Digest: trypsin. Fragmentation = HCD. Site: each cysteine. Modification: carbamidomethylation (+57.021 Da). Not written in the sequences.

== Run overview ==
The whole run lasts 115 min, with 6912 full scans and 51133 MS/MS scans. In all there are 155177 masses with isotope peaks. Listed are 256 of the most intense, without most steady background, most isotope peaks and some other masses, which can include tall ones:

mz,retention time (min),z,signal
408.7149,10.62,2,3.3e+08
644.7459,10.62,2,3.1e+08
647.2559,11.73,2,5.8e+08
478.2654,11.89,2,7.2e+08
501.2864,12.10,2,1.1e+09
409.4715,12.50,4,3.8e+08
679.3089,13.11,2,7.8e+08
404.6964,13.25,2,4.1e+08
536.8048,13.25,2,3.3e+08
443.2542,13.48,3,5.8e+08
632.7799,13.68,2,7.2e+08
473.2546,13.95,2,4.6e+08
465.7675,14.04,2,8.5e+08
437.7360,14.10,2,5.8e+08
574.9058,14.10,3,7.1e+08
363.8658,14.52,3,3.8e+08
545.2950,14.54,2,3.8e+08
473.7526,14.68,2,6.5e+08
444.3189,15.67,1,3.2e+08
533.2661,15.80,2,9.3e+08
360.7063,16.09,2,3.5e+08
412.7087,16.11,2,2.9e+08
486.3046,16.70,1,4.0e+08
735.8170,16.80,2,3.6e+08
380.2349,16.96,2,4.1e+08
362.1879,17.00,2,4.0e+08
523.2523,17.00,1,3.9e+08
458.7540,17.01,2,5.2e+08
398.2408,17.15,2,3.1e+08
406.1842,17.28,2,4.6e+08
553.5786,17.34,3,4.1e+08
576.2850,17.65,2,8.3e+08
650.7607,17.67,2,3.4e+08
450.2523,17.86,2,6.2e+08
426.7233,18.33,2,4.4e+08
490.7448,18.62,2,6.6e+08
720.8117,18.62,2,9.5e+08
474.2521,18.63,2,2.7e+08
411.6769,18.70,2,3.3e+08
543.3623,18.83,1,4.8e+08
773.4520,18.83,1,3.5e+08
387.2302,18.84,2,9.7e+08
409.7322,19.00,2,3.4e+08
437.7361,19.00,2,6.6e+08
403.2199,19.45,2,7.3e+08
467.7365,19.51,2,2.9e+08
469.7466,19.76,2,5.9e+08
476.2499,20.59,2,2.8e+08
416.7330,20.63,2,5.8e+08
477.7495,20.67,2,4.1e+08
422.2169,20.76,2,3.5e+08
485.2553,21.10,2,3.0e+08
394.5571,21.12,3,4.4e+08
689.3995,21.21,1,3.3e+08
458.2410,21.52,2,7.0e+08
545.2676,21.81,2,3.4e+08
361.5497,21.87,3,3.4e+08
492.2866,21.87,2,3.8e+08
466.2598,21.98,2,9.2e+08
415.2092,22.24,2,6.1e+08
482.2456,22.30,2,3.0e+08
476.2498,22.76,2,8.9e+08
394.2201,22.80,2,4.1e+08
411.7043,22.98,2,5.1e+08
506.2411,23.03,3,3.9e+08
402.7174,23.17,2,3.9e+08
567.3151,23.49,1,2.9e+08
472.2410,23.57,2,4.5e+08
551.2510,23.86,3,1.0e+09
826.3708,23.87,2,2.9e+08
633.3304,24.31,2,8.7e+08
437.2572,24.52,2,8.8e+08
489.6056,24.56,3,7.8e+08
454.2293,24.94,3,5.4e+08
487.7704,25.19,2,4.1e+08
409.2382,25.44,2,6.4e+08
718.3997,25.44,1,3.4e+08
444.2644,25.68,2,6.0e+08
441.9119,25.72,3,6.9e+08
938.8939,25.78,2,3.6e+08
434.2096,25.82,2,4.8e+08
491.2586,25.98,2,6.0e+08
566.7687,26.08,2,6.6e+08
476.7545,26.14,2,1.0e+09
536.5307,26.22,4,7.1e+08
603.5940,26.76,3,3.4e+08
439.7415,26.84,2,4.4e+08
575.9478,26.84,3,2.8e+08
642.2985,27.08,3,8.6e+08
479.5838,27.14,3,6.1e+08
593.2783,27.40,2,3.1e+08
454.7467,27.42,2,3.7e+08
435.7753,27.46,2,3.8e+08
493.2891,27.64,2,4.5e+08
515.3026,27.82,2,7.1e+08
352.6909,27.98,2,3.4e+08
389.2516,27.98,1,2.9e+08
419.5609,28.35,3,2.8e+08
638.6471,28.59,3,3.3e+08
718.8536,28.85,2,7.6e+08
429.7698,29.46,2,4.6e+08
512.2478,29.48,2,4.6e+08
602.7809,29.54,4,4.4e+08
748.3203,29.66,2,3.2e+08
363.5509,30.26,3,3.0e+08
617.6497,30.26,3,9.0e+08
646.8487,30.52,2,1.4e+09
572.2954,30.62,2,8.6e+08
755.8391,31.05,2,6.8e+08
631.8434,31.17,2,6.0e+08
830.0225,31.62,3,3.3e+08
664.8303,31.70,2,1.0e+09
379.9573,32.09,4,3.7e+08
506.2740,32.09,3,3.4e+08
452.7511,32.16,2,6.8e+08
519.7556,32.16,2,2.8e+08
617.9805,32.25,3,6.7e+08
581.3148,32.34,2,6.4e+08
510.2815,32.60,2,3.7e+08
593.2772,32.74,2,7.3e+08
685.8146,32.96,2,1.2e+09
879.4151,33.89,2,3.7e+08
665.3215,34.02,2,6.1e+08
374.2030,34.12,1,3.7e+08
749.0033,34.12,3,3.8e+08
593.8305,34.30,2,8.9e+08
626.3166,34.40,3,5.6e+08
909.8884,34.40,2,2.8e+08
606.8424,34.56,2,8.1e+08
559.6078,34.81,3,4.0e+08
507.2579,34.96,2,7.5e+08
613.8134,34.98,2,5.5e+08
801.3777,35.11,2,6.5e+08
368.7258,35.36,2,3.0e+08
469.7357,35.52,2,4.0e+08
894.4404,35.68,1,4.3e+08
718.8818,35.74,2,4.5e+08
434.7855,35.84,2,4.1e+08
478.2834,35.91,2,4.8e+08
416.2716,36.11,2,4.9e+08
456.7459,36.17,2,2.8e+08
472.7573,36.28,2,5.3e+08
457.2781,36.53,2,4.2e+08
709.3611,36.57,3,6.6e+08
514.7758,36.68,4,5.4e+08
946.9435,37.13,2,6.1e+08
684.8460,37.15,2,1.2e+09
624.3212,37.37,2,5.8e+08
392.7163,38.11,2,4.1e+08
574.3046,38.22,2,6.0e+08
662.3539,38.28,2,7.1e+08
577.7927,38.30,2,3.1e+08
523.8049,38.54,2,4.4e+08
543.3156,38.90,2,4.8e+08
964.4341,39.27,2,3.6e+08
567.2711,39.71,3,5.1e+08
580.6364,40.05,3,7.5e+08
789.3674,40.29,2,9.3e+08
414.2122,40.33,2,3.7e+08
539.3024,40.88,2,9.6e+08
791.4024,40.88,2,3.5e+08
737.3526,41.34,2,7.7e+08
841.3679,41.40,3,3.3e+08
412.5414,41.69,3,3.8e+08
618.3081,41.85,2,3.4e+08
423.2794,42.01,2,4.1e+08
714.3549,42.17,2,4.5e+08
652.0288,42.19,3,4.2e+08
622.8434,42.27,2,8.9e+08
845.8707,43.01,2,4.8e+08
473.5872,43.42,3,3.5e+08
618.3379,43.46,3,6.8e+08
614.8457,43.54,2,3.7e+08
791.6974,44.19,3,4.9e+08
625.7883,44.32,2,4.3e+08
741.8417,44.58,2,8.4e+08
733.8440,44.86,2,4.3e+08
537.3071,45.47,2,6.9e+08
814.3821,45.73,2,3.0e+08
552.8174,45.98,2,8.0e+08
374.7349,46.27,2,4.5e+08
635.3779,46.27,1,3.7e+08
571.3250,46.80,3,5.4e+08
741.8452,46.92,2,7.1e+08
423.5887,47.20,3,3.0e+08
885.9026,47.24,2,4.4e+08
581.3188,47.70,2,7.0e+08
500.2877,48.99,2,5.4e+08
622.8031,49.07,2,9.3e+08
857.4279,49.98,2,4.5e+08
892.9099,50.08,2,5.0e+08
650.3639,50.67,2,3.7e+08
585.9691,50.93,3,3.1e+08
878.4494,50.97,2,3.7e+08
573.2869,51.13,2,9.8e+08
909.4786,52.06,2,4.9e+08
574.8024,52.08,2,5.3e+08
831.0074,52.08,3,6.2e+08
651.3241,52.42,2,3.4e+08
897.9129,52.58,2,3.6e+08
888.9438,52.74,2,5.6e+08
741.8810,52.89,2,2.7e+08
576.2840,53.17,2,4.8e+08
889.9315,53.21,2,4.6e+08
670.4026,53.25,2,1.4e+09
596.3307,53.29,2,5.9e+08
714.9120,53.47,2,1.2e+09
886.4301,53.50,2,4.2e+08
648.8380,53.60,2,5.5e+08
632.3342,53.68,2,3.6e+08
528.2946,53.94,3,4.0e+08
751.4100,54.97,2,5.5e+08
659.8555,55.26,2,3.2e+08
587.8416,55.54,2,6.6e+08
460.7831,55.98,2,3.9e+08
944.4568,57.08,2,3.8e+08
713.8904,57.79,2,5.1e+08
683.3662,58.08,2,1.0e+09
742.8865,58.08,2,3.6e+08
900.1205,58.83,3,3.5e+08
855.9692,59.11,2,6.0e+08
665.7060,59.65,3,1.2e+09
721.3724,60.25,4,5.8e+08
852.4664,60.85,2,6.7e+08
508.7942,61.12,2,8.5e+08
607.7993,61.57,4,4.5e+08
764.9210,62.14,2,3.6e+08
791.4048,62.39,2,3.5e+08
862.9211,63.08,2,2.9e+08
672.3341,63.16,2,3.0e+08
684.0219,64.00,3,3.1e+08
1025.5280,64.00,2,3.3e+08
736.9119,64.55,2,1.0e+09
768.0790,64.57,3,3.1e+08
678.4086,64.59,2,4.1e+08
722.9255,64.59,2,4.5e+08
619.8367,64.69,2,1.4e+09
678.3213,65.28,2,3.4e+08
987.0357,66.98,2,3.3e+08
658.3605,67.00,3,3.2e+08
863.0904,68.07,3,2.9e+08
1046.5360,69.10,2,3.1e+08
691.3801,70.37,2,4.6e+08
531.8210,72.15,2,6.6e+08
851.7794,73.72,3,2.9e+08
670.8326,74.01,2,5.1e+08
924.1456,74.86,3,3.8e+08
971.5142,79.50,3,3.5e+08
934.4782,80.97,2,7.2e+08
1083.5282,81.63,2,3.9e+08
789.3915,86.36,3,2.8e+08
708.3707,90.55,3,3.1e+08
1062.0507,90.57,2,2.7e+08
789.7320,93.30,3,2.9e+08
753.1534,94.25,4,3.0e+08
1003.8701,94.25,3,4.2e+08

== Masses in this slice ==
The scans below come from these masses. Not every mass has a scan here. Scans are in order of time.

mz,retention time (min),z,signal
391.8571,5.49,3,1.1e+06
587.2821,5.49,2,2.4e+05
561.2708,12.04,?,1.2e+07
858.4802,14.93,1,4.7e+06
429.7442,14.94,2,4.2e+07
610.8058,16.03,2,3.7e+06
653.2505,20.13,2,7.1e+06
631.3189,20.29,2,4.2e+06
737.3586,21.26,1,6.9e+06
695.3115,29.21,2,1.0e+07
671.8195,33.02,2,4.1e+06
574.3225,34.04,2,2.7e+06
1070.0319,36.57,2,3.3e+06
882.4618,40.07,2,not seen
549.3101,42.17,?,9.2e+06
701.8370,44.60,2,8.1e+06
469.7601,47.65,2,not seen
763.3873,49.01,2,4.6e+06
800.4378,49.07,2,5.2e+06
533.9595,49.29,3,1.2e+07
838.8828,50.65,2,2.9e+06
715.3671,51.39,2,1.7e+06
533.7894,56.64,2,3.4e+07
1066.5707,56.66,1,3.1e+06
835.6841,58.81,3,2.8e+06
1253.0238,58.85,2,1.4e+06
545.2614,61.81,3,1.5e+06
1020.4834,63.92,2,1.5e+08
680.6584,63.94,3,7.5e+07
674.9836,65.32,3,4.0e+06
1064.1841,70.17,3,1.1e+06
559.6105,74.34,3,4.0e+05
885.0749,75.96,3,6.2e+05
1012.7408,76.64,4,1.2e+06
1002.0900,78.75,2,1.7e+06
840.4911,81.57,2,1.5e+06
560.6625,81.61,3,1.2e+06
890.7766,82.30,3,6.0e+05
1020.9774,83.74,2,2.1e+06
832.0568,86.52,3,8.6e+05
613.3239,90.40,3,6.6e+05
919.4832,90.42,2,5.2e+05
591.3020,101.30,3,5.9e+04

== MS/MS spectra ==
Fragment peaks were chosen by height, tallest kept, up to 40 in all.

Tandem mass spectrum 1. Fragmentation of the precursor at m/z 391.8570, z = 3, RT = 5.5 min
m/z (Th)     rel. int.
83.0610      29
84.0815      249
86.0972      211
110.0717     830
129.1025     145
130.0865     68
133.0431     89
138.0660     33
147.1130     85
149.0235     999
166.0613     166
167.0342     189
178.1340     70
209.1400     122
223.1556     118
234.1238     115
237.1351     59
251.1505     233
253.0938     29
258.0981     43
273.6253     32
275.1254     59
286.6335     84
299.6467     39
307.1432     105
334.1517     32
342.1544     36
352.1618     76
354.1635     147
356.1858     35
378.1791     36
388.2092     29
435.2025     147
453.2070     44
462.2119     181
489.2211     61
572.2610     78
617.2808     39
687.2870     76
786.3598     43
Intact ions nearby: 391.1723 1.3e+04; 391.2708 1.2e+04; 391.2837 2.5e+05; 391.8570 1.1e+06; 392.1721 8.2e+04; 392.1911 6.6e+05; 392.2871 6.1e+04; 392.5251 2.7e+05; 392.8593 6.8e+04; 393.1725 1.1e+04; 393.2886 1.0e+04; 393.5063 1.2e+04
Best candidate: LHHVDHGACK
Confidence: 0.99
Annotation: 147.11 (y1), 307.14 (y2), 378.18 (y3), 435.20 (y4), 572.26 (y5), 286.63 (y5^2), 687.29 (y6), 786.36 (y7), 462.21 (y8^2), 354.16 (y9^3), 251.15 (b2), 388.21 (b3), 129.10 (y1-18), 130.09 (y1-17), 453.21 (y8-18^2), 223.16 (a2), 209.14 (int. HV-28), 237.14 (int. HV), 253.09 (int. DH), 275.13 (int. HH), 352.16 (int. HVD), 489.22 (int. HHVD), 84.08 (imm. K-17), 86.10 (imm. L/I), 110.07 (imm. H), 133.04 (imm. C(cam))

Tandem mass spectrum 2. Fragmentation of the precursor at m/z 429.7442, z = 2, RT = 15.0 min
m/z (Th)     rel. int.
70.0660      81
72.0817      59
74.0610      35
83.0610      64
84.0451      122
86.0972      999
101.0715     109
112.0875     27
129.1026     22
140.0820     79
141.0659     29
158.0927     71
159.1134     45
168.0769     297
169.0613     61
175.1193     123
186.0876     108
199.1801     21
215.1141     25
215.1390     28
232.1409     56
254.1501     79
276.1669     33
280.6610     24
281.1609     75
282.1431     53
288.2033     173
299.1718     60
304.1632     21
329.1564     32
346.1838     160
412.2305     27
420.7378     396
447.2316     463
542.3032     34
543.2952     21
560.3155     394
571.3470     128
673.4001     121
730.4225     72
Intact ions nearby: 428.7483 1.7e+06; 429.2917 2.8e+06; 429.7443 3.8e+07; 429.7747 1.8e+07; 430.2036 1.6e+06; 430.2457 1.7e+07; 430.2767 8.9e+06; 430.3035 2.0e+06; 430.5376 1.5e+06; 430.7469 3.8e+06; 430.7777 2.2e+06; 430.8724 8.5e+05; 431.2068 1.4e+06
Best candidate: QGILTNGR
Confidence: 0.99
Annotation: 175.12 (y1), 232.14 (y2), 346.18 (y3), 447.23 (y4), 560.32 (y5), 280.66 (y5^2), 673.40 (y6), 730.42 (y7), 186.09 (b2), 299.17 (b3), 215.11 (y2-17), 329.16 (y3-17), 542.30 (y5-18), 168.08 (b2-18), 169.06 (b2-17), 281.16 (b3-18), 282.14 (b3-17), 101.07 (a1), 158.09 (a2), 420.74 (parent-18^2), 215.14 (int. LT), 74.06 (imm. T), 84.05 (imm. Q-17), 86.10 (imm. L/I), 112.09 (imm. R-17)

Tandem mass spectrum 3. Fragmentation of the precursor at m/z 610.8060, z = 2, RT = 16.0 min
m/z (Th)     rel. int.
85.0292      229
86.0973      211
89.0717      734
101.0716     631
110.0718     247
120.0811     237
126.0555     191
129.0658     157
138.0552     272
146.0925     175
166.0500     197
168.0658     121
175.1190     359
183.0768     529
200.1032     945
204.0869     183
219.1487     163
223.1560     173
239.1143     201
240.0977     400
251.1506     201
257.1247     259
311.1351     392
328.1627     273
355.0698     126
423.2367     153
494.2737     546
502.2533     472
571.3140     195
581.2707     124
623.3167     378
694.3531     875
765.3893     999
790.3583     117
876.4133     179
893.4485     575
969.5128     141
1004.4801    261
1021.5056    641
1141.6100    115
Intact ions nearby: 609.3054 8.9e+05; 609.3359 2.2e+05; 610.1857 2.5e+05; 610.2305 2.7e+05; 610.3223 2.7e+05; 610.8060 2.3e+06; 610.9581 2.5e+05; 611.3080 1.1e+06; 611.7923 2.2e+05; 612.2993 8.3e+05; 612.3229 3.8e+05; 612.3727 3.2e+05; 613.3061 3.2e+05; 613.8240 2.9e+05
Best candidate: AQQQAAEATFR
Confidence: 0.99
Annotation: 175.12 (y1), 423.24 (y3), 494.27 (y4), 623.32 (y5), 694.35 (y6), 765.39 (y7), 893.45 (y8), 1021.51 (y9), 200.10 (b2), 328.16 (b3), 1004.48 (y9-17), 502.25 (y9-18^2), 183.08 (b2-17), 311.14 (b3-17), 581.27 (b6-17), 257.12 (int. QQ), 101.07 (imm. Q), 120.08 (imm. F)

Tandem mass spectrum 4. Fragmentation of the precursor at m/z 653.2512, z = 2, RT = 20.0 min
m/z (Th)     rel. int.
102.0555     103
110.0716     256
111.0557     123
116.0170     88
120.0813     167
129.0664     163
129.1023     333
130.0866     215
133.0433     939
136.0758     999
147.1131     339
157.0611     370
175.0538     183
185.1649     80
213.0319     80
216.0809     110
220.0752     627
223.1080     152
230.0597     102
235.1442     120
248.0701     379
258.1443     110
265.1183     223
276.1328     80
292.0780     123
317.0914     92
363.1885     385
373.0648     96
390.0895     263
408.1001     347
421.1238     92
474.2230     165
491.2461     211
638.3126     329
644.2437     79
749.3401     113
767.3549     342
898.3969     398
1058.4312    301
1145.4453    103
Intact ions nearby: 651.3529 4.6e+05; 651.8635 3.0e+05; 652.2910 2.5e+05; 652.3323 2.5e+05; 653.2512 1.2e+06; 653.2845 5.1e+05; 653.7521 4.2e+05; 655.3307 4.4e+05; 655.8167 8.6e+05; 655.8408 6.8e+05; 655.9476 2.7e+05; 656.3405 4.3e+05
Best candidate: CSCMEFQSEK
Confidence: 0.99
Annotation: 147.11 (y1), 363.19 (y3), 491.25 (y4), 638.31 (y5), 767.35 (y6), 898.40 (y7), 1058.43 (y8), 1145.45 (y9), 248.07 (b2), 408.10 (b3), 129.10 (y1-18), 130.09 (y1-17), 258.14 (y2-18), 474.22 (y4-17), 749.34 (y6-18), 230.06 (b2-18), 390.09 (b3-18), 133.04 (a1), 220.08 (a2), 644.24 (parent-18^2), 276.13 (int. FQ), 292.08 (int. CM), 421.12 (int. CME), 102.06 (imm. E), 120.08 (imm. F)

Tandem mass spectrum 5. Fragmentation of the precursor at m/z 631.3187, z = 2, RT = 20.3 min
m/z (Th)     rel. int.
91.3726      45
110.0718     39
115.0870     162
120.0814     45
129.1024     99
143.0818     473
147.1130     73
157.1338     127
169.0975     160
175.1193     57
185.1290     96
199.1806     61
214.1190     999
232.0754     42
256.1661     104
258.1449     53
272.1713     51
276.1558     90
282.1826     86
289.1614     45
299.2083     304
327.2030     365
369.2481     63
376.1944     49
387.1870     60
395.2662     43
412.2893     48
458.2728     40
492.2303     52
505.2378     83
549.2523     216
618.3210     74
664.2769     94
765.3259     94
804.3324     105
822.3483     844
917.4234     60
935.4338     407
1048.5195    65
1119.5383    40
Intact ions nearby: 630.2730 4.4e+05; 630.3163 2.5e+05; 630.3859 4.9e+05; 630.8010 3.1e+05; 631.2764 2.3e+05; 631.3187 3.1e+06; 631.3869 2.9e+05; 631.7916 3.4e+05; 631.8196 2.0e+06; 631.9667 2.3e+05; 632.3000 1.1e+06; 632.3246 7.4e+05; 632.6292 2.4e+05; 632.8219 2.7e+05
Best candidate: AAALIGTDGSEEK
Confidence: 0.99
Annotation: 147.11 (y1), 276.16 (y2), 492.23 (y4), 549.25 (y5), 664.28 (y6), 765.33 (y7), 822.35 (y8), 935.43 (y9), 1048.52 (y10), 143.08 (b2), 214.12 (b3), 327.20 (b4), 129.10 (y1-18), 258.14 (y2-18), 387.19 (y3-18), 804.33 (y8-18), 917.42 (y9-18), 115.09 (a2), 299.21 (a4), 157.13 (int. AL-28), 185.13 (int. AL), 256.17 (int. AAL), 369.25 (int. AALI)

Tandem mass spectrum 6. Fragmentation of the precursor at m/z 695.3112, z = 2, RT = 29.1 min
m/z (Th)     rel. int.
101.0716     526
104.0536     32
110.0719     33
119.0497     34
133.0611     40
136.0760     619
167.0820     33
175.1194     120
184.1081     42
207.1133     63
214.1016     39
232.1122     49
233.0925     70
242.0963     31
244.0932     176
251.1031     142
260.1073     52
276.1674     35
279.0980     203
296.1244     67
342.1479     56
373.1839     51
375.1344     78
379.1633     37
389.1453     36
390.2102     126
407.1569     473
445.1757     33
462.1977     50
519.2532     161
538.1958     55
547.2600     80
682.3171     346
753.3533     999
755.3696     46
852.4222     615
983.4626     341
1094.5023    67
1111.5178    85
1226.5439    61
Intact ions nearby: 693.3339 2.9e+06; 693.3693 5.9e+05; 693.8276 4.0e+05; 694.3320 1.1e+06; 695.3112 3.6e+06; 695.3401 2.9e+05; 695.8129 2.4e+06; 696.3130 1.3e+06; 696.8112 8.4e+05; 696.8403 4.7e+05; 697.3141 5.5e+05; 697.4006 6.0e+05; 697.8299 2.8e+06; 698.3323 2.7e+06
Best candidate: YDQMVAYENTR
Confidence: 0.99
Annotation: 175.12 (y1), 276.17 (y2), 390.21 (y3), 519.25 (y4), 682.32 (y5), 753.35 (y6), 852.42 (y7), 983.46 (y8), 1111.52 (y9), 1226.54 (y10), 279.10 (b2), 407.16 (b3), 538.20 (b4), 373.18 (y3-17), 1094.50 (y9-17), 547.26 (y9-18^2), 389.15 (b3-18), 251.10 (a2), 379.16 (a3), 232.11 (int. QM-28), 244.09 (int. DQ), 260.11 (int. QM), 375.13 (int. DQM), 101.07 (imm. Q), 104.05 (imm. M), 136.08 (imm. Y)

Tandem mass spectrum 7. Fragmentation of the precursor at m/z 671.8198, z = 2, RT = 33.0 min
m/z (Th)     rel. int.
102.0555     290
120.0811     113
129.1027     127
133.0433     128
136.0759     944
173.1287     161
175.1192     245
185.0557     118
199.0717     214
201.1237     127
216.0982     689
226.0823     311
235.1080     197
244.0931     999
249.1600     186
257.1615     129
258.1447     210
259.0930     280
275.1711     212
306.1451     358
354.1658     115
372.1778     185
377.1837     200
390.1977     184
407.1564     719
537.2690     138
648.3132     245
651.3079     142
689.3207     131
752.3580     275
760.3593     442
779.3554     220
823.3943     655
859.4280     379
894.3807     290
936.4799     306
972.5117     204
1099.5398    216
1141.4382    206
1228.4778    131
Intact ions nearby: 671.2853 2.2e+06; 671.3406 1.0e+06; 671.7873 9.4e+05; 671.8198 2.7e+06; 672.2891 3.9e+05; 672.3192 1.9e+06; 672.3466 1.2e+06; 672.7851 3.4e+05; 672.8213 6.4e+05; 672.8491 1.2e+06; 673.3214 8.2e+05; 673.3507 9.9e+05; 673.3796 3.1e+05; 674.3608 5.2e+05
Best candidate: NEYIATNFDQK
Confidence: 0.99
Annotation: 275.17 (y2), 390.20 (y3), 537.27 (y4), 651.31 (y5), 752.36 (y6), 823.39 (y7), 936.48 (y8), 1099.54 (y9), 244.09 (b2), 407.16 (b3), 129.10 (y1-18), 257.16 (y2-18), 258.14 (y2-17), 226.08 (b2-18), 216.10 (a2), 102.06 (imm. E), 120.08 (imm. F), 136.08 (imm. Y)

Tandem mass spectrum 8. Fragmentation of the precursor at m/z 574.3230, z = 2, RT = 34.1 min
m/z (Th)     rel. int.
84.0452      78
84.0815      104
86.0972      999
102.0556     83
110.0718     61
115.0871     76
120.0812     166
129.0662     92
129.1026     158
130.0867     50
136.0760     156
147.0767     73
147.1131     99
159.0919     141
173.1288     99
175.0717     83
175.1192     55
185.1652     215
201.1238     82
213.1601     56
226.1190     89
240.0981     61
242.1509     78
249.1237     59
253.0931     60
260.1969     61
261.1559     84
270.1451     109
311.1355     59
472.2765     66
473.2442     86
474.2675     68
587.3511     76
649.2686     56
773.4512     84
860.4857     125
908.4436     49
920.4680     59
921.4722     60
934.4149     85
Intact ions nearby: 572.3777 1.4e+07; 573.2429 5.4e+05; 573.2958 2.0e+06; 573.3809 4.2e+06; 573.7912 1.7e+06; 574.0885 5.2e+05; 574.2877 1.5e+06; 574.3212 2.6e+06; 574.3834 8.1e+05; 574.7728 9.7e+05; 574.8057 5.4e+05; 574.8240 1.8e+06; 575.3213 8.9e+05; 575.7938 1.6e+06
Best candidate: SSLSSVINVNK
Confidence: 0.99
Annotation: 147.11 (y1), 261.16 (y2), 474.27 (y4), 587.35 (y5), 773.45 (y7), 860.49 (y8), 175.07 (b2), 129.10 (y1-18), 130.09 (y1-17), 270.15 (b3-18), 147.08 (a2), 173.13 (int. SL-28), 185.17 (int. VI-28), 201.12 (int. SL), 213.16 (int. VI), 84.08 (imm. K-17), 86.10 (imm. L/I)

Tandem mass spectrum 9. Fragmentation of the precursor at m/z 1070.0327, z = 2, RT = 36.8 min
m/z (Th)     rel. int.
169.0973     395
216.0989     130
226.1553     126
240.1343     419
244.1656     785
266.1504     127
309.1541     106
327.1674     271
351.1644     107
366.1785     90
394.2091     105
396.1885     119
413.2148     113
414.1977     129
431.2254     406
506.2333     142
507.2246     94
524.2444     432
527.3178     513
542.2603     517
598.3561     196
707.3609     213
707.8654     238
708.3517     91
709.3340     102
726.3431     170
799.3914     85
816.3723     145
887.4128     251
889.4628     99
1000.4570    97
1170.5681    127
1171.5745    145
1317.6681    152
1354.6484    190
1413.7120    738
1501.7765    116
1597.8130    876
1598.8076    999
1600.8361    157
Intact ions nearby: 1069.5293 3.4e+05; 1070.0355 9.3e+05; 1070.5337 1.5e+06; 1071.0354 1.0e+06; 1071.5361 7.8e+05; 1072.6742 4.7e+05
Best candidate: PAASSQPSPPAQMYQAPSVPK
Confidence: 0.99
Annotation: 244.17 (y2), 527.32 (y5), 598.36 (y6), 889.46 (y8), 1413.71 (y13), 707.36 (y13^2), 1597.81 (y15), 169.10 (b2), 240.13 (b3), 327.17 (b4), 414.20 (b5), 542.26 (b6), 726.34 (b8), 226.16 (y2-18), 309.15 (b4-18), 396.19 (b5-18), 524.24 (b6-18), 216.10 (int. SQ), 266.15 (int. PPA), 394.21 (int. PPAQ), 707.87 (y13^2+i), 1598.81 (y15+i)

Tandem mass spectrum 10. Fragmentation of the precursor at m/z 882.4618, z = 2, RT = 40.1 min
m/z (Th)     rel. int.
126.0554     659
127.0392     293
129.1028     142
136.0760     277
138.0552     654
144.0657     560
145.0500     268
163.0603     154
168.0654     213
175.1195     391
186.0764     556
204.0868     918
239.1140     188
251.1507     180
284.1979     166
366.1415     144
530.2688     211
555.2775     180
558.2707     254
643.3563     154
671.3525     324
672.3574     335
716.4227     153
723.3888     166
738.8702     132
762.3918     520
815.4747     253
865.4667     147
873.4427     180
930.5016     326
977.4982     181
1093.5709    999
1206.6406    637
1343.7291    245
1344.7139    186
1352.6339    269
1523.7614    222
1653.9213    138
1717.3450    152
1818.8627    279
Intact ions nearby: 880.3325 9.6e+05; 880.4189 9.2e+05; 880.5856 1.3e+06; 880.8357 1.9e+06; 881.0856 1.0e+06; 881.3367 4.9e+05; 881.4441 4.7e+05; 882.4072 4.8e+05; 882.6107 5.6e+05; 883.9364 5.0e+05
Best candidate: VGYTHLYDVQQVSVR
Confidence: 0.90
Annotation: 175.12 (y1), 815.47 (y7), 930.50 (y8), 1093.57 (y9), 1206.64 (y10), 672.36 (y11^2), 558.27 (b5), 671.35 (b6), 129.10 (a2), 643.36 (a6), 136.08 (imm. Y)

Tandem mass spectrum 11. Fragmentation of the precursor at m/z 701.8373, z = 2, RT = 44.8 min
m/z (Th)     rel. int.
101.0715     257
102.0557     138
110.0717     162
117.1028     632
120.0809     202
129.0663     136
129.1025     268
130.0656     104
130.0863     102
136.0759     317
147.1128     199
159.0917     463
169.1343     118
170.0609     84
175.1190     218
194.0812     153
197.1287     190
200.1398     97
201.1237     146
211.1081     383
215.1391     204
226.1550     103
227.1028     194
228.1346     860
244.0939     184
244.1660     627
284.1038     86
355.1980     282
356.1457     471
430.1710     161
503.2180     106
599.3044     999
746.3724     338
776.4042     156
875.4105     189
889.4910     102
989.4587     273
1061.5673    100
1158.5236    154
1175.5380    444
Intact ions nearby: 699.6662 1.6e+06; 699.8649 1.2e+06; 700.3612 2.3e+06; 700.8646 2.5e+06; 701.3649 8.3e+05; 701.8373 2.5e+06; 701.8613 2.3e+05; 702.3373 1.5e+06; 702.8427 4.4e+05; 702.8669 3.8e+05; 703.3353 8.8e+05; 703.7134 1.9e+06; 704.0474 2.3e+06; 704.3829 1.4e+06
Best candidate: VQWNEFPEEPK
Confidence: 0.99
Annotation: 147.11 (y1), 244.17 (y2), 599.30 (y5), 746.37 (y6), 875.41 (y7), 989.46 (y8), 1175.54 (y9), 228.13 (b2), 129.10 (y1-18), 130.09 (y1-17), 226.16 (y2-18), 355.20 (y3-18), 211.11 (b2-17), 200.14 (a2), 227.10 (int. PE), 244.09 (int. NE), 356.15 (int. PEE), 430.17 (int. WNE), 503.22 (int. EFPE), 101.07 (imm. Q), 102.06 (imm. E), 120.08 (imm. F), 159.09 (imm. W)

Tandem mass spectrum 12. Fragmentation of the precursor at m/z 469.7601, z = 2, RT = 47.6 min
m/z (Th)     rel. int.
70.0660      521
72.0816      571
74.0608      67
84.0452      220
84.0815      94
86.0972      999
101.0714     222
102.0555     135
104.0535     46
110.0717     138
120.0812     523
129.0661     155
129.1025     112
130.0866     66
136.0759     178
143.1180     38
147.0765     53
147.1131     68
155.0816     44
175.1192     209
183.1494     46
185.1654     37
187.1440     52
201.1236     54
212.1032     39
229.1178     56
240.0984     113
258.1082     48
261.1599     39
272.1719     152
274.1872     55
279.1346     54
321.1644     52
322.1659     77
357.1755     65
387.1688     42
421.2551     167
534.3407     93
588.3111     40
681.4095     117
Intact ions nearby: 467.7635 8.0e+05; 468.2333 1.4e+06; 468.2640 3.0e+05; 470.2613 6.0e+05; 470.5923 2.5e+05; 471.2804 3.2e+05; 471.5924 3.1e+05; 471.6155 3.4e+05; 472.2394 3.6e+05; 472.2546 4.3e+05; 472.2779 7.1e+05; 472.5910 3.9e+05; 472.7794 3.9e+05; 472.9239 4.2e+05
Best candidate: EQFLFVR
Confidence: 0.99
Annotation: 175.12 (y1), 274.19 (y2), 421.26 (y3), 534.34 (y4), 681.41 (y5), 258.11 (b2), 240.10 (b2-18), 387.17 (b3-18), 102.06 (a1), 261.16 (int. FL), 72.08 (imm. V), 84.05 (imm. E-18), 86.10 (imm. L/I), 101.07 (imm. Q), 120.08 (imm. F)

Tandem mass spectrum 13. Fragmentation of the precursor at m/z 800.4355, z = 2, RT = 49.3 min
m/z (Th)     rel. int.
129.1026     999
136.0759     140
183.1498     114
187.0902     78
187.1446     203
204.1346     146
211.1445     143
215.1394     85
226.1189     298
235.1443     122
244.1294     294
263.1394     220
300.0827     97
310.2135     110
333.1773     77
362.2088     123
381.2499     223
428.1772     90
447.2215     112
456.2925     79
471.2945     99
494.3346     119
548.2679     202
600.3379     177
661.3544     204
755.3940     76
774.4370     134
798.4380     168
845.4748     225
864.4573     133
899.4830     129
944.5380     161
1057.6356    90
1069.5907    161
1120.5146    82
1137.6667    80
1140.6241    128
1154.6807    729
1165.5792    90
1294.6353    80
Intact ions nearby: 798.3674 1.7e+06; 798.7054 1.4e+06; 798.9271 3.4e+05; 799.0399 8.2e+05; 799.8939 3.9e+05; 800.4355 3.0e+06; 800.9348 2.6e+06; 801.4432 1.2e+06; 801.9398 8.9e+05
Best candidate: DSDKPIVAILTNEGK
Confidence: 0.99
Annotation: 204.13 (y2), 333.18 (y3), 447.22 (y4), 548.27 (y5), 661.35 (y6), 774.44 (y7), 845.47 (y8), 944.54 (y9), 1057.64 (y10), 1154.68 (y11), 755.39 (b7), 129.10 (y1-18), 300.08 (b3-18), 428.18 (b4-18), 310.21 (int. PIV), 381.25 (int. PIVA), 494.33 (int. PIVAI)
Probably mixed in: YVVVAGITPTPLGEGK/2 at m/z 800.96, with 263.14 (b2), 362.21 (b3), 600.34 (y6), 798.44 (y8), 899.48 (y9), 1069.59 (y11), 1140.62 (y12)

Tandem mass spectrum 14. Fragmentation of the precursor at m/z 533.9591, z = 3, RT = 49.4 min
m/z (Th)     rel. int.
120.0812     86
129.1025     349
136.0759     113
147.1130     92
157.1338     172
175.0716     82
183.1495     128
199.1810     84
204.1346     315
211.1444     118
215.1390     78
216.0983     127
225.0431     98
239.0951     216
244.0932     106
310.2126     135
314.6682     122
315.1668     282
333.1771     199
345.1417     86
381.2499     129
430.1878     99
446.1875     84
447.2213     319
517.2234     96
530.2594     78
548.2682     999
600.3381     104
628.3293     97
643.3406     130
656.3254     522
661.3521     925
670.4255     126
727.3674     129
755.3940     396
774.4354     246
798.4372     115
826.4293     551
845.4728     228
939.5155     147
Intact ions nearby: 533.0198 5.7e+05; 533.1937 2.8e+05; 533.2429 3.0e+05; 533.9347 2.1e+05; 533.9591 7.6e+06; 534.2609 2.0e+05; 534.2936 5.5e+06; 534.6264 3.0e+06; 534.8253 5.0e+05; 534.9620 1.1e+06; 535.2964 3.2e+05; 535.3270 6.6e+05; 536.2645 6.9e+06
Same neutral mass as scan 13, at another charge and at about the same time. Recurring here: that scan's b7, y2, y3, y4, y5, y6, y7 and y8.
Best candidate: DSDKPIVAILTNEGK
Confidence: 0.99
Annotation: 147.11 (y1), 204.13 (y2), 333.18 (y3), 447.22 (y4), 548.27 (y5), 661.35 (y6), 774.44 (y7), 845.47 (y8), 446.19 (b4), 656.33 (b6), 755.39 (b7), 826.43 (b8), 939.52 (b9), 129.10 (y1-18), 315.17 (y3-18), 530.26 (y5-18), 643.34 (y6-18), 175.07 (a2), 628.33 (a6), 798.44 (a8), 183.15 (int. PI-28), 211.14 (int. PI), 215.14 (int. LT), 216.10 (int. TN), 244.09 (int. NE), 310.21 (int. PIV), 345.14 (int. TNE), 381.25 (int. PIVA)

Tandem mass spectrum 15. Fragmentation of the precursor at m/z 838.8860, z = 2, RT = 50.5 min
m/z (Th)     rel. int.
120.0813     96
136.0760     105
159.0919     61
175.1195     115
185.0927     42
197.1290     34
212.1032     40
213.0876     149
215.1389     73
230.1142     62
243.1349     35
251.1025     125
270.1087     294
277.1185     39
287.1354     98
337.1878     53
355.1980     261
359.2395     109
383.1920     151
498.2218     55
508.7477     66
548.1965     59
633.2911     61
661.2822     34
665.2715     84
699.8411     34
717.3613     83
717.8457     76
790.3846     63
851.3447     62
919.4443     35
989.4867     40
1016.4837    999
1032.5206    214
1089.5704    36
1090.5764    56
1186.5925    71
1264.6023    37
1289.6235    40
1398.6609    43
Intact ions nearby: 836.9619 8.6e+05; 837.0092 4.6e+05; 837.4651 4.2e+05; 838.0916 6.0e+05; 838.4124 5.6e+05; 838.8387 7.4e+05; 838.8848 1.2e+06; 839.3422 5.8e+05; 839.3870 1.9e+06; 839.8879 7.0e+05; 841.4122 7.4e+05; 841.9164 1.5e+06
Best candidate: DYPDGIPECGVDALR
Confidence: 0.99
Annotation: 175.12 (y1), 359.24 (y3), 790.38 (y7), 919.44 (y8), 1016.48 (y9), 508.75 (y9^2), 1186.59 (y11), 1398.66 (y13), 699.84 (y13^2), 548.20 (b5), 661.28 (b6), 251.10 (a2), 633.29 (a6), 185.09 (int. PD-28), 213.09 (int. PD), 270.11 (int. PDG), 383.19 (int. PDGI), 136.08 (imm. Y)

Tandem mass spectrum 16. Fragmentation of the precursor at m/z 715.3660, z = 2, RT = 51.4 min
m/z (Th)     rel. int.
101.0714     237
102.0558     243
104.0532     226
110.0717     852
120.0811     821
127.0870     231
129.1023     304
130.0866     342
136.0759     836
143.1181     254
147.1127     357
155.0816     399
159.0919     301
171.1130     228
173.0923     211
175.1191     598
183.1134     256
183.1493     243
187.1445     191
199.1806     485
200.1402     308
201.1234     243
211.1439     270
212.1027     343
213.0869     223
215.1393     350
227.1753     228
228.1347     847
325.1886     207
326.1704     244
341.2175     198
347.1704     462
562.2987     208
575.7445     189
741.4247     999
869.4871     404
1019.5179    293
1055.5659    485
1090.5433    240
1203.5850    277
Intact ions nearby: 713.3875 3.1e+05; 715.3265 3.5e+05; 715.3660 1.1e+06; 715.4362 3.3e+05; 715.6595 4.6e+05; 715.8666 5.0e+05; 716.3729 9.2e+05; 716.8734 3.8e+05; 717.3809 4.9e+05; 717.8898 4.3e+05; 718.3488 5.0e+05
Best candidate: LLTAADASTYFEK
Confidence: 0.60
Competing matches: another sequence or form, probability 0.40
Annotation: 147.11 (y1), 227.18 (b2), 129.10 (y1-18), 130.09 (y1-17), 199.18 (a2), 102.06 (imm. E), 120.08 (imm. F), 136.08 (imm. Y)

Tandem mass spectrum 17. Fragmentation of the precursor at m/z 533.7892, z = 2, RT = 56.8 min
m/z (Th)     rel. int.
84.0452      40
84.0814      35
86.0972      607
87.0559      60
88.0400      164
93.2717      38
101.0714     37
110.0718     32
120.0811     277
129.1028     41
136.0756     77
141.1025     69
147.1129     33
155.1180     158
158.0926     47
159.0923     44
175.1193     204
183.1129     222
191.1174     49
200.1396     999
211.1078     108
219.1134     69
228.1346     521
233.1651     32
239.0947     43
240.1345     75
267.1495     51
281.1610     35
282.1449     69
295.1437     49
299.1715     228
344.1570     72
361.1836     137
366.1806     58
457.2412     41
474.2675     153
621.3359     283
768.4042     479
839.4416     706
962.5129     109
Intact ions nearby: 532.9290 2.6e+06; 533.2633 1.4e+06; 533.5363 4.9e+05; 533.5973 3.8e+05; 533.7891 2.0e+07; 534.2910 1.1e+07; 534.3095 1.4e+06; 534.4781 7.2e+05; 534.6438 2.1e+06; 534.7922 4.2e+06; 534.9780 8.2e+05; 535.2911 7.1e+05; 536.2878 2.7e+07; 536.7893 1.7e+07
Best candidate: NLAFFIGER
Confidence: 0.99
Annotation: 175.12 (y1), 361.18 (y3), 474.27 (y4), 621.34 (y5), 768.40 (y6), 839.44 (y7), 228.13 (b2), 299.17 (b3), 158.09 (y1-17), 344.16 (y3-17), 457.24 (y4-17), 211.11 (b2-17), 281.16 (b3-18), 282.14 (b3-17), 87.06 (a1), 200.14 (a2), 191.12 (int. AF-28), 219.11 (int. AF), 267.15 (int. FF-28), 295.14 (int. FF), 366.18 (int. AFF), 84.05 (imm. E-18), 86.10 (imm. L/I), 120.08 (imm. F)

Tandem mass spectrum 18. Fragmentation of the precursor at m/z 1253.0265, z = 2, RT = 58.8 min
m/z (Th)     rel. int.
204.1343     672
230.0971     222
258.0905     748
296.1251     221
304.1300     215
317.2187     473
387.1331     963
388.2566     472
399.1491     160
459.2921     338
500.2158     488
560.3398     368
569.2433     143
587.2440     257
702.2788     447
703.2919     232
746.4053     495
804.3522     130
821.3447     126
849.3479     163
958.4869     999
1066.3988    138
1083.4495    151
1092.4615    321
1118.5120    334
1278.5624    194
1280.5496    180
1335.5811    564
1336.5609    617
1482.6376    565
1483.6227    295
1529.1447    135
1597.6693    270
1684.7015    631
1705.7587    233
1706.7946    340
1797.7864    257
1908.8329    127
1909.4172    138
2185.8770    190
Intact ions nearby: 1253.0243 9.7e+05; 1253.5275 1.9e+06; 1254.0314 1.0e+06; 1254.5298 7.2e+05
Best candidate: SSFPCELSDFGCCPDGETAALGK
Confidence: 0.99
Annotation: 204.13 (y2), 317.22 (y3), 388.26 (y4), 459.29 (y5), 560.34 (y6), 746.41 (y8), 958.49 (y10), 1118.51 (y11), 1278.56 (y12), 1335.58 (y13), 1482.64 (y14), 1597.67 (y15), 1684.70 (y16), 1797.79 (y17), 1092.46 (y20^2), 821.34 (b7), 1908.83 (y18-18), 1083.45 (y20-18^2), 304.13 (b3-18), 230.10 (int. PC-28), 258.09 (int. PC), 387.13 (int. PCE), 399.15 (int. PDGE), 500.22 (int. PCEL), 702.28 (int. PCELSD)

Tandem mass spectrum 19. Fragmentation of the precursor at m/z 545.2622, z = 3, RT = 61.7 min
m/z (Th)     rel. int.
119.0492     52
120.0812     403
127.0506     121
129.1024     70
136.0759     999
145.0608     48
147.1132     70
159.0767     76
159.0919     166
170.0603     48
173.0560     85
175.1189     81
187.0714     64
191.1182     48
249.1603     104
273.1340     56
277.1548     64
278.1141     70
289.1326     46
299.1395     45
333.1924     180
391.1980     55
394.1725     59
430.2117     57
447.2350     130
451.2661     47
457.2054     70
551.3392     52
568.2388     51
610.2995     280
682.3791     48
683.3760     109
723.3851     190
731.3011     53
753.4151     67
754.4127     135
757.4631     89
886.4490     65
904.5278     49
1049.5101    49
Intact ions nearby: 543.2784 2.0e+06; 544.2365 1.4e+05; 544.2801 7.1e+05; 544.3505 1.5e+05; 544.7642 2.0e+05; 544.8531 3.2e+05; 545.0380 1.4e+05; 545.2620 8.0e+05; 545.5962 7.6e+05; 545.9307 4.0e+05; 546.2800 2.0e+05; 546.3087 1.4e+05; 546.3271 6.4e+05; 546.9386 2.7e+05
Best candidate: GDGNLQYYLYNWK
Confidence: 0.99
Annotation: 147.11 (y1), 333.19 (y2), 447.24 (y3), 610.30 (y4), 723.39 (y5), 886.45 (y6), 1049.51 (y7), 173.06 (b2), 457.21 (b5), 129.10 (y1-18), 430.21 (y3-17), 568.24 (b6-17), 731.30 (b7-17), 145.06 (a2), 249.16 (int. YL-28), 277.15 (int. YL), 278.11 (int. YN), 391.20 (int. LYN), 136.08 (imm. Y), 159.09 (imm. W)

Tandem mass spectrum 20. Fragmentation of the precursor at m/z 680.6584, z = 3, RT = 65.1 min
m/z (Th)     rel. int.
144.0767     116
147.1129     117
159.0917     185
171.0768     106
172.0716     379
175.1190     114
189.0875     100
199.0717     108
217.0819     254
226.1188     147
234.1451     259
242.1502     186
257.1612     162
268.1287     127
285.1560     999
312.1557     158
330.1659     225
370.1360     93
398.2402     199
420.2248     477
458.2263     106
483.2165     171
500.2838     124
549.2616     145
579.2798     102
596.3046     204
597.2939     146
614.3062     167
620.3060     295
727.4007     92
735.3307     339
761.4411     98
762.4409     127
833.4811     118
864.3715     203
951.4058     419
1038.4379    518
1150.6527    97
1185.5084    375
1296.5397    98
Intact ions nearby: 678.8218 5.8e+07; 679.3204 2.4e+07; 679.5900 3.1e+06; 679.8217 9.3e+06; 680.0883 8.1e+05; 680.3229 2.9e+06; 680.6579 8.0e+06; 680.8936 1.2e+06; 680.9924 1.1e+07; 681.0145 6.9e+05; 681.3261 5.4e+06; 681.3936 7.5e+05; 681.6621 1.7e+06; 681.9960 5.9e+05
Best candidate: NGLISEIQFSSEDAEWSK
Confidence: 0.99
Annotation: 147.11 (y1), 234.15 (y2), 420.22 (y3), 549.26 (y4), 620.31 (y5), 735.33 (y6), 864.37 (y7), 951.41 (y8), 1038.44 (y9), 1185.51 (y10), 172.07 (b2), 285.16 (b3), 398.24 (b4), 727.40 (b7), 1296.54 (y11-17), 268.13 (b3-17), 596.30 (b6-18), 597.29 (b6-17), 144.08 (a2), 257.16 (a3), 189.09 (int. SE-28), 199.07 (int. SE-18), 217.08 (int. SE), 242.15 (int. IQ), 312.16 (int. ISE-18), 330.17 (int. ISE), 458.23 (int. SEIQ), 159.09 (imm. W)

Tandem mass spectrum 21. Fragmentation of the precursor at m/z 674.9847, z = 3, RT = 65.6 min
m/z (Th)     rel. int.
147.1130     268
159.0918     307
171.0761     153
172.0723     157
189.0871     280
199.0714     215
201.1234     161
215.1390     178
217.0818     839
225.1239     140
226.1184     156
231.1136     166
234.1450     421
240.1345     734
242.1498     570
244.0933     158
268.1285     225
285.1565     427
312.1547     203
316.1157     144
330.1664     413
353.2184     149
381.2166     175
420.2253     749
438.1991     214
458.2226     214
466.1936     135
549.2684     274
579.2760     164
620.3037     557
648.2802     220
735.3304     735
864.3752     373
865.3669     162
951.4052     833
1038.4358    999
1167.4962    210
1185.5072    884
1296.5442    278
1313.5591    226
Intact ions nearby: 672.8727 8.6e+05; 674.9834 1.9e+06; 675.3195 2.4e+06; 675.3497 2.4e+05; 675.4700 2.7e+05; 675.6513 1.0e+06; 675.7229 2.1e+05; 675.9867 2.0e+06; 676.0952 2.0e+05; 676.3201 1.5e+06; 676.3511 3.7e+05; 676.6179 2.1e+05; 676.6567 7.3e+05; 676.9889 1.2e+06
Best candidate: unknown

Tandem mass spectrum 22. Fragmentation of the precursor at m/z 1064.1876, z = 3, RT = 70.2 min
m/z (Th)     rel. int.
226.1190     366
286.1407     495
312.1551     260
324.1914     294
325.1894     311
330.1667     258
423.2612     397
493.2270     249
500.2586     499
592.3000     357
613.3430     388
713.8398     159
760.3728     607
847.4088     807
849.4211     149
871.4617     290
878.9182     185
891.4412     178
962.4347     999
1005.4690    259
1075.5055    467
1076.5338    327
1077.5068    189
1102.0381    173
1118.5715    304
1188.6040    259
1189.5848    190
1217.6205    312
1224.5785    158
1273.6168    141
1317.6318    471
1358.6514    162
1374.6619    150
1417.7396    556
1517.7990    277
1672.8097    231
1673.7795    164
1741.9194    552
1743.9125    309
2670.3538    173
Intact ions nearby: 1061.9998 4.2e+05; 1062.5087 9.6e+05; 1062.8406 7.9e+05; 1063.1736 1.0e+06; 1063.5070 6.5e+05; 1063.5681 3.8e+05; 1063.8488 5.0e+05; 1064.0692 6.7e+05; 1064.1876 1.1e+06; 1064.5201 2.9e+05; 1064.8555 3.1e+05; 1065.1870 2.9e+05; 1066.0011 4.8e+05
Best candidate: DTLYVIGGHDGTQSLDTVEILDSPSSQWR picked at isotope +1
Confidence: 0.90
Annotation: 760.37 (y6), 847.41 (y7), 962.43 (y8), 1075.51 (y9), 1188.60 (y10), 1317.63 (y11), 330.17 (b3), 493.23 (b4), 592.30 (b5), 1672.81 (b16), 312.16 (b3-18), 713.84 (b14-18^2), 878.92 (b17-17^2)

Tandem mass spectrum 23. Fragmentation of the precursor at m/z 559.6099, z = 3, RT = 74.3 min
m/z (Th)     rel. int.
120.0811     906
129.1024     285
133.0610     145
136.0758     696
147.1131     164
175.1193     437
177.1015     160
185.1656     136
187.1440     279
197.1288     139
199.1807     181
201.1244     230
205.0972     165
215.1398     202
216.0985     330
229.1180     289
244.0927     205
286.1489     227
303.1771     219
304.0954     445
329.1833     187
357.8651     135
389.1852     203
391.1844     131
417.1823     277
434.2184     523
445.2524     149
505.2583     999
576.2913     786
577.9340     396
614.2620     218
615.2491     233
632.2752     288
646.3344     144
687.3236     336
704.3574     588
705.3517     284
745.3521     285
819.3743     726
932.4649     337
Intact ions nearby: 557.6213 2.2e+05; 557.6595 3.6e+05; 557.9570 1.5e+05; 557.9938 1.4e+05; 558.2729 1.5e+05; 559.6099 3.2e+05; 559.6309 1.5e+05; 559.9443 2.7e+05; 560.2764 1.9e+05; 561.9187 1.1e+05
Best candidate: N[+0.9840]GMISQILDQAAMQR
Confidence: 0.98
Annotation: 175.12 (y1), 303.18 (y2), 434.22 (y3), 505.26 (y4), 576.29 (y5), 704.36 (y6), 819.37 (y7), 932.46 (y8), 304.10 (b3), 417.18 (b4), 632.28 (b6), 745.35 (b7), 286.15 (y2-17), 687.32 (y6-17), 614.26 (b6-18), 615.25 (b6-17), 389.19 (a4), 201.12 (int. IS), 216.10 (int. SQ), 229.12 (int. LD), 244.09 (int. DQ), 329.18 (int. ISQ)

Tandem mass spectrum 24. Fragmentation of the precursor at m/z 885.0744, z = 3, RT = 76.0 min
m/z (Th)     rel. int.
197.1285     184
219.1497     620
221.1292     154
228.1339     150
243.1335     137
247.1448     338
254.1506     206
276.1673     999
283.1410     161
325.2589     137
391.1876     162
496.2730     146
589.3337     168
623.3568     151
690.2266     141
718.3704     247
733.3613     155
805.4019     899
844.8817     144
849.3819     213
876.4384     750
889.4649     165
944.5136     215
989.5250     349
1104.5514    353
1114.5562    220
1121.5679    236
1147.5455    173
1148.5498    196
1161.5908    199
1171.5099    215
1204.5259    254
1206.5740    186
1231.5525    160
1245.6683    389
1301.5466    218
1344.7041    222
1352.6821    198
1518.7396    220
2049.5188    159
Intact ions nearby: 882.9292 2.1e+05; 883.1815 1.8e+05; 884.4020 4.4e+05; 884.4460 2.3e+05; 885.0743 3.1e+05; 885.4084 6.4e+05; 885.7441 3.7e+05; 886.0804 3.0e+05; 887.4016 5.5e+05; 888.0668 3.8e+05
Best candidate: VFLNDDEHAEMFTDLASEVVDTR
Confidence: 0.90
Annotation: 276.17 (y2), 391.19 (y3), 589.33 (y5), 718.37 (y6), 805.40 (y7), 876.44 (y8), 989.53 (y9), 1104.55 (y10), 1352.68 (y12), 247.14 (b2), 1301.55 (b11), 733.36 (y13-18^2), 1231.55 (b22-17^2), 219.15 (a2), 228.13 (int. LN)

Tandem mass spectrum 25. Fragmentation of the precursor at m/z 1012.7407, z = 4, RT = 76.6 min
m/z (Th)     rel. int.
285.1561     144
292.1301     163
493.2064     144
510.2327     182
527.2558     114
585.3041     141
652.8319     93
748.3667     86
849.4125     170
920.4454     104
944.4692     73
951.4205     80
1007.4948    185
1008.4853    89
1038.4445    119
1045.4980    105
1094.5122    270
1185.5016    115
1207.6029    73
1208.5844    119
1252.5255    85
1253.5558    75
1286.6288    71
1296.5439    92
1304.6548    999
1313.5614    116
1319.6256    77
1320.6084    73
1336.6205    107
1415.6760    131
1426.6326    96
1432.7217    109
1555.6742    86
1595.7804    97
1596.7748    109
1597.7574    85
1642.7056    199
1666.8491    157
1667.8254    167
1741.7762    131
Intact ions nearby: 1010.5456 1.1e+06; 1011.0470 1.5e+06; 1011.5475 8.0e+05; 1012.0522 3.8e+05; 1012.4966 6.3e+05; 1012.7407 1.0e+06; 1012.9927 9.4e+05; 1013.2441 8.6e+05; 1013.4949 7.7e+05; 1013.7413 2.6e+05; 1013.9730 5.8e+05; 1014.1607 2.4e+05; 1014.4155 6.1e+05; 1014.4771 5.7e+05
Best candidate: unidentified

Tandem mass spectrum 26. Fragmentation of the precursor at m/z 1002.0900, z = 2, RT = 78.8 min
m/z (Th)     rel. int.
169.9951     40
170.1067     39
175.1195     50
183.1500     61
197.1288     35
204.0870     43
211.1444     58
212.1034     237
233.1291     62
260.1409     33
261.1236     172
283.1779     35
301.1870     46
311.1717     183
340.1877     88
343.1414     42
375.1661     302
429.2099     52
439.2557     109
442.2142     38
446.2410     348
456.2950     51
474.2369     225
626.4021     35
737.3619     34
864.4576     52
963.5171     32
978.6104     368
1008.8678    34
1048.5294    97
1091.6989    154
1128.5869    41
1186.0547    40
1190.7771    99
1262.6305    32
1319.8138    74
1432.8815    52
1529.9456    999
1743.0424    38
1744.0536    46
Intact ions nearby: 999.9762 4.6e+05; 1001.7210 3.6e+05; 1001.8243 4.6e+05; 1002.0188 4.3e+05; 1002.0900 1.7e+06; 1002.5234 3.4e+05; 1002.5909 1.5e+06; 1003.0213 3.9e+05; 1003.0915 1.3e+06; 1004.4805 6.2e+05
Best candidate: YPNVPIEVLPLAAQPLLR
Confidence: 0.99
Annotation: 175.12 (y1), 626.40 (y5), 978.61 (y9), 1091.70 (y10), 1190.78 (y11), 1319.81 (y12), 1432.88 (y13), 1529.95 (y14), 1743.04 (y16), 261.12 (b2), 375.17 (b3), 474.24 (b4), 233.13 (a2), 446.24 (a4), 183.15 (int. PI-28), 197.13 (int. VP), 211.14 (int. PI), 212.10 (int. PN), 311.17 (int. PNV), 340.19 (int. PIE), 439.26 (int. VPIE), 1744.05 (y16+i)

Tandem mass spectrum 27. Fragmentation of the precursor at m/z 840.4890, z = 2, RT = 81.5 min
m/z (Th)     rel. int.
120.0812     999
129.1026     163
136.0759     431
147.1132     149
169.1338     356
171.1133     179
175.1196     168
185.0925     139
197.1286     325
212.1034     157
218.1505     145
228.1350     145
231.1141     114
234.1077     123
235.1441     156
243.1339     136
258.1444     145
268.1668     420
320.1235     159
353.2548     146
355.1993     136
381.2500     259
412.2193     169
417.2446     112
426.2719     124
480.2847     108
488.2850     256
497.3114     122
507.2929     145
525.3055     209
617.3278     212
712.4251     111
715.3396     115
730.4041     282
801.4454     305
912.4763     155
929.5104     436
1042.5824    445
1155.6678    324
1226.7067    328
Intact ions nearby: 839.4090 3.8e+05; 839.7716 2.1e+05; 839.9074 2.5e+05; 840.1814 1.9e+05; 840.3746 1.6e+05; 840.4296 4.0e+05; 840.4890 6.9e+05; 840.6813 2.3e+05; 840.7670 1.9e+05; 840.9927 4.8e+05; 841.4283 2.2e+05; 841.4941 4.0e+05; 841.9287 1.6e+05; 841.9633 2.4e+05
Best candidate: IGSPVALLQALEAQAAK
Confidence: 0.99
Annotation: 147.11 (y1), 218.15 (y2), 417.24 (y4), 488.29 (y5), 617.33 (y6), 730.40 (y7), 801.45 (y8), 929.51 (y9), 1042.58 (y10), 1155.67 (y11), 1226.71 (y12), 171.11 (b2), 258.14 (b3), 355.20 (b4), 525.31 (b6), 129.10 (y1-18), 912.48 (y9-17), 507.29 (b6-18), 497.31 (a6), 169.13 (int. PV-28), 185.09 (int. SP), 197.13 (int. PV), 243.13 (int. LE), 268.17 (int. PVA), 381.25 (int. PVAL), 426.27 (int. ALLQ)

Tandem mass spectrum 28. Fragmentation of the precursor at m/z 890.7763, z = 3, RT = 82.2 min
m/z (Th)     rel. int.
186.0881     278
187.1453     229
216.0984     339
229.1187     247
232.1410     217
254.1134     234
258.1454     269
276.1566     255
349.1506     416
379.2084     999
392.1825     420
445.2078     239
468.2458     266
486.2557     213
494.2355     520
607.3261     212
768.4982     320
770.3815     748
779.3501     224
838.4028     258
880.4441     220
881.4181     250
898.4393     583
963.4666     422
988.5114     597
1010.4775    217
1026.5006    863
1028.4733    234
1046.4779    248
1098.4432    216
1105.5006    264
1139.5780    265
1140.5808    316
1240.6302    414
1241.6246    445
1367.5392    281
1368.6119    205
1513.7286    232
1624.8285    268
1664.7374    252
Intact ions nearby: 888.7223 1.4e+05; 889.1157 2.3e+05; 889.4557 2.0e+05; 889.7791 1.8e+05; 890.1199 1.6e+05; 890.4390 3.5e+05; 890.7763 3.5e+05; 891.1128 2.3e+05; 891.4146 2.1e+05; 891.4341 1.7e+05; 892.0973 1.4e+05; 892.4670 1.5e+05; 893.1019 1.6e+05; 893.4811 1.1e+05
Best candidate: LDYYSQFQPSSLTIQQYLDFGR picked at isotope +1
Confidence: 0.90
Annotation: 232.14 (y2), 379.21 (y3), 494.24 (y4), 607.33 (y5), 770.38 (y6), 898.44 (y7), 1026.50 (y8), 1139.58 (y9), 1240.63 (y10), 1624.83 (y14), 229.12 (b2), 392.18 (b3), 881.42 (y7-17), 216.10 (int. SQ), 486.26 (int. PSSLT), 1140.58 (y9+i), 1241.62 (y10+i)

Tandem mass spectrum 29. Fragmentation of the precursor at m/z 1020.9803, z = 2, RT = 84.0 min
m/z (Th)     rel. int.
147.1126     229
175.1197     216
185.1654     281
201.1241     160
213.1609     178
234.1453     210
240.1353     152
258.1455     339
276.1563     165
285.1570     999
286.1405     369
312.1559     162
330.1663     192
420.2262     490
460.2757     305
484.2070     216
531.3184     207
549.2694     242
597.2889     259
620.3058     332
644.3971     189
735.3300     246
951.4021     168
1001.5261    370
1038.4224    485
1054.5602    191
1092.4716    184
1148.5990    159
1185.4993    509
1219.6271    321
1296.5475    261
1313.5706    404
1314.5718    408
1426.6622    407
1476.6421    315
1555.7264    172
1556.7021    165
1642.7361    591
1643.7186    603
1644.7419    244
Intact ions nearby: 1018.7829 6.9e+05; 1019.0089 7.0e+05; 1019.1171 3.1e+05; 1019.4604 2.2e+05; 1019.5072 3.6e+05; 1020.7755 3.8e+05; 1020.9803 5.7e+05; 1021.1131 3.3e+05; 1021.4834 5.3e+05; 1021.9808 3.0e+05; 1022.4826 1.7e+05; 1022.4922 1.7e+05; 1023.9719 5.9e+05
Against scan 20, the neutral mass is about 0.99 Da heavier. Shared peaks include scan 20's y2, y3, y4, y5, y6, y8, y9 and y10. Moved by the same mass: that scan's b3 to 286.14.
Best candidate: N[+0.9840]GLISEIQFSSEDAEWSK
Confidence: 0.90
Competing matches: NGLISEIQFSSEDAEWSK picked at isotope +1, probability 0.05
Annotation (best match): 147.11 (y1), 234.15 (y2), 420.23 (y3), 549.27 (y4), 620.31 (y5), 735.33 (y6), 951.40 (y8), 1038.42 (y9), 1185.50 (y10), 1313.57 (y11), 1426.66 (y12), 1642.74 (y14), 286.14 (b3), 1296.55 (y11-17), 597.29 (b6-18), 258.15 (a3), 201.12 (int. IS), 312.16 (int. ISE-18), 330.17 (int. ISE), 1314.57 (y11+i)

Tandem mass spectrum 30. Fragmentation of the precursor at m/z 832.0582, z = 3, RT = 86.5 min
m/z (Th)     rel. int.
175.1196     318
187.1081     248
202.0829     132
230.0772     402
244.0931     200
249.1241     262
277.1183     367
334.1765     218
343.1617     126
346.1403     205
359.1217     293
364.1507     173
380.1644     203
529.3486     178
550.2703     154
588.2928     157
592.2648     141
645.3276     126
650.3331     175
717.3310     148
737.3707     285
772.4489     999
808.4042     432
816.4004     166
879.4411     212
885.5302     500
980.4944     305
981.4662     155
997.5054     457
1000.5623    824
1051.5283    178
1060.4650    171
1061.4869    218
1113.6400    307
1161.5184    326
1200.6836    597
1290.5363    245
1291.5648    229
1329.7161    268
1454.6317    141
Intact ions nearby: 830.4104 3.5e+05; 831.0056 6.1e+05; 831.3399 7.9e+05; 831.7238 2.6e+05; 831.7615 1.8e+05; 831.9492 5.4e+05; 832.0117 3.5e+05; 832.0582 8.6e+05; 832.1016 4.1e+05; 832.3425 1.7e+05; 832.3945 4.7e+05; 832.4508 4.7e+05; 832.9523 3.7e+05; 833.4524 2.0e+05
Best candidate: no peptide assigned
Several fragments fit a peptide of similar m/z: SVFESLDIGWQLLR/2 at m/z 831.95, with 175.12 (y1), 187.11 (b2), 334.18 (b3), 529.35 (y4), 772.45 (y6), 885.53 (y7), 1000.56 (y8), 1113.64 (y9), 1329.72 (y11)

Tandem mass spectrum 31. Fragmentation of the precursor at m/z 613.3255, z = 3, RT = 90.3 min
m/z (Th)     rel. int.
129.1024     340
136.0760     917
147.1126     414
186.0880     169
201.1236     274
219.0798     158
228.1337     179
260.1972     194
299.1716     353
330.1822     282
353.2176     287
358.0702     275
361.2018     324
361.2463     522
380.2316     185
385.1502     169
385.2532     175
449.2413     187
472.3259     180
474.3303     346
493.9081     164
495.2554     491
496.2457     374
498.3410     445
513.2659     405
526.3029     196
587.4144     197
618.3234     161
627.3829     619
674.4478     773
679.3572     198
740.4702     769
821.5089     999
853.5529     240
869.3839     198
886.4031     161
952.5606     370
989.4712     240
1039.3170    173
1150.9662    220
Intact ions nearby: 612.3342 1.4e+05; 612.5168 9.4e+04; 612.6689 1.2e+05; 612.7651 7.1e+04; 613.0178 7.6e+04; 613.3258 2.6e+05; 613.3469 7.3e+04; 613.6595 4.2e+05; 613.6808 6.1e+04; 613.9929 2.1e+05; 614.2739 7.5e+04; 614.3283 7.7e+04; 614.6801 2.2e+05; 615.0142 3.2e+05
Best candidate: QGLVDMNQMFSLLTLK
Confidence: 0.99
Annotation: 147.11 (y1), 260.20 (y2), 361.25 (y3), 474.33 (y4), 587.41 (y5), 674.45 (y6), 821.51 (y7), 952.56 (y8), 186.09 (b2), 299.17 (b3), 513.27 (b5), 886.40 (b8), 129.10 (y1-18), 380.23 (b4-18), 495.26 (b5-18), 496.25 (b5-17), 869.38 (b8-17), 201.12 (int. SL)

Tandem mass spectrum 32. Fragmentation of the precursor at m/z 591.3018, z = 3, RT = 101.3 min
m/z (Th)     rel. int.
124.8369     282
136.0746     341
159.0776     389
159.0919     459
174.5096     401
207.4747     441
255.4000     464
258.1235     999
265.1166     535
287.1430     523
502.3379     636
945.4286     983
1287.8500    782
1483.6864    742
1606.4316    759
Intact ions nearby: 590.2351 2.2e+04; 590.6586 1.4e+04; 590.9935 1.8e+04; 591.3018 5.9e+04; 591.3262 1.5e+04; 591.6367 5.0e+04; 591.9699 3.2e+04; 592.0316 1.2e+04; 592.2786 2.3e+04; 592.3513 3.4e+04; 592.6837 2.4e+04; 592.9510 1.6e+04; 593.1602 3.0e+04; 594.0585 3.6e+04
Best candidate: [+42.0106]-MIIAWAVSSFQDHPK
Confidence: 0.60
Competing matches: another sequence or form, probability 0.40
Annotation: 945.43 (y8), 287.14 (b2), 159.09 (imm. W)

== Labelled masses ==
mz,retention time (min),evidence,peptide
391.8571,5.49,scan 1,LHHVDHGACK
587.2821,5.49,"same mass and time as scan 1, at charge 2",LHHVDHGACK
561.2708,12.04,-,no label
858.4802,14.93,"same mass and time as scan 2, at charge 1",QGILTNGR
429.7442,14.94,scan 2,QGILTNGR
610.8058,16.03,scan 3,AQQQAAEATFR
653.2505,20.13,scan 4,CSCMEFQSEK
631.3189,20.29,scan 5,AAALIGTDGSEEK
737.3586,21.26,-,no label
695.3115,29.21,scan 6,YDQMVAYENTR
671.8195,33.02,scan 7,NEYIATNFDQK
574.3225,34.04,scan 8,SSLSSVINVNK
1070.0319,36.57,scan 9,PAASSQPSPPAQMYQAPSVPK
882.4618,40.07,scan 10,VGYTHLYDVQQVSVR
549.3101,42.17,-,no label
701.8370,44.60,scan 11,VQWNEFPEEPK
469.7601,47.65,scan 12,EQFLFVR
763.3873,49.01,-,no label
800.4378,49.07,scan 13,DSDKPIVAILTNEGK
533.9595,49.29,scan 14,DSDKPIVAILTNEGK
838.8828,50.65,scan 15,DYPDGIPECGVDALR
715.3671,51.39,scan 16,LLTAADASTYFEK (uncertain)
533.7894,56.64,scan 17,NLAFFIGER
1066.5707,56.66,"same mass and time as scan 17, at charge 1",NLAFFIGER
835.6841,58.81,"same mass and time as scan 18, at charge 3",SSFPCELSDFGCCPDGETAALGK
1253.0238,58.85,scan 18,SSFPCELSDFGCCPDGETAALGK
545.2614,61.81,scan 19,GDGNLQYYLYNWK
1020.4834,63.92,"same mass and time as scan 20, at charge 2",NGLISEIQFSSEDAEWSK
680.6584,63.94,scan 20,NGLISEIQFSSEDAEWSK
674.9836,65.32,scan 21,no label
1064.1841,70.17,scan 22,DTLYVIGGHDGTQSLDTVEILDSPSSQWR picked at isotope +1
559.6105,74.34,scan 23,N[+0.9840]GMISQILDQAAMQR
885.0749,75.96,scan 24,VFLNDDEHAEMFTDLASEVVDTR
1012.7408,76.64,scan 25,no label
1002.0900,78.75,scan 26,YPNVPIEVLPLAAQPLLR
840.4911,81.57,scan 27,IGSPVALLQALEAQAAK
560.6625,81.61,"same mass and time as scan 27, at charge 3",IGSPVALLQALEAQAAK
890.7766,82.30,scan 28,LDYYSQFQPSSLTIQQYLDFGR picked at isotope +1
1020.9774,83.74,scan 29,N[+0.9840]GLISEIQFSSEDAEWSK (modification uncertain)
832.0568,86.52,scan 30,no label
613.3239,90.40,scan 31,QGLVDMNQMFSLLTLK
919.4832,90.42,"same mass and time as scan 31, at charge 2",QGLVDMNQMFSLLTLK
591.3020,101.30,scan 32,[+42.0106]-MIIAWAVSSFQDHPK (uncertain)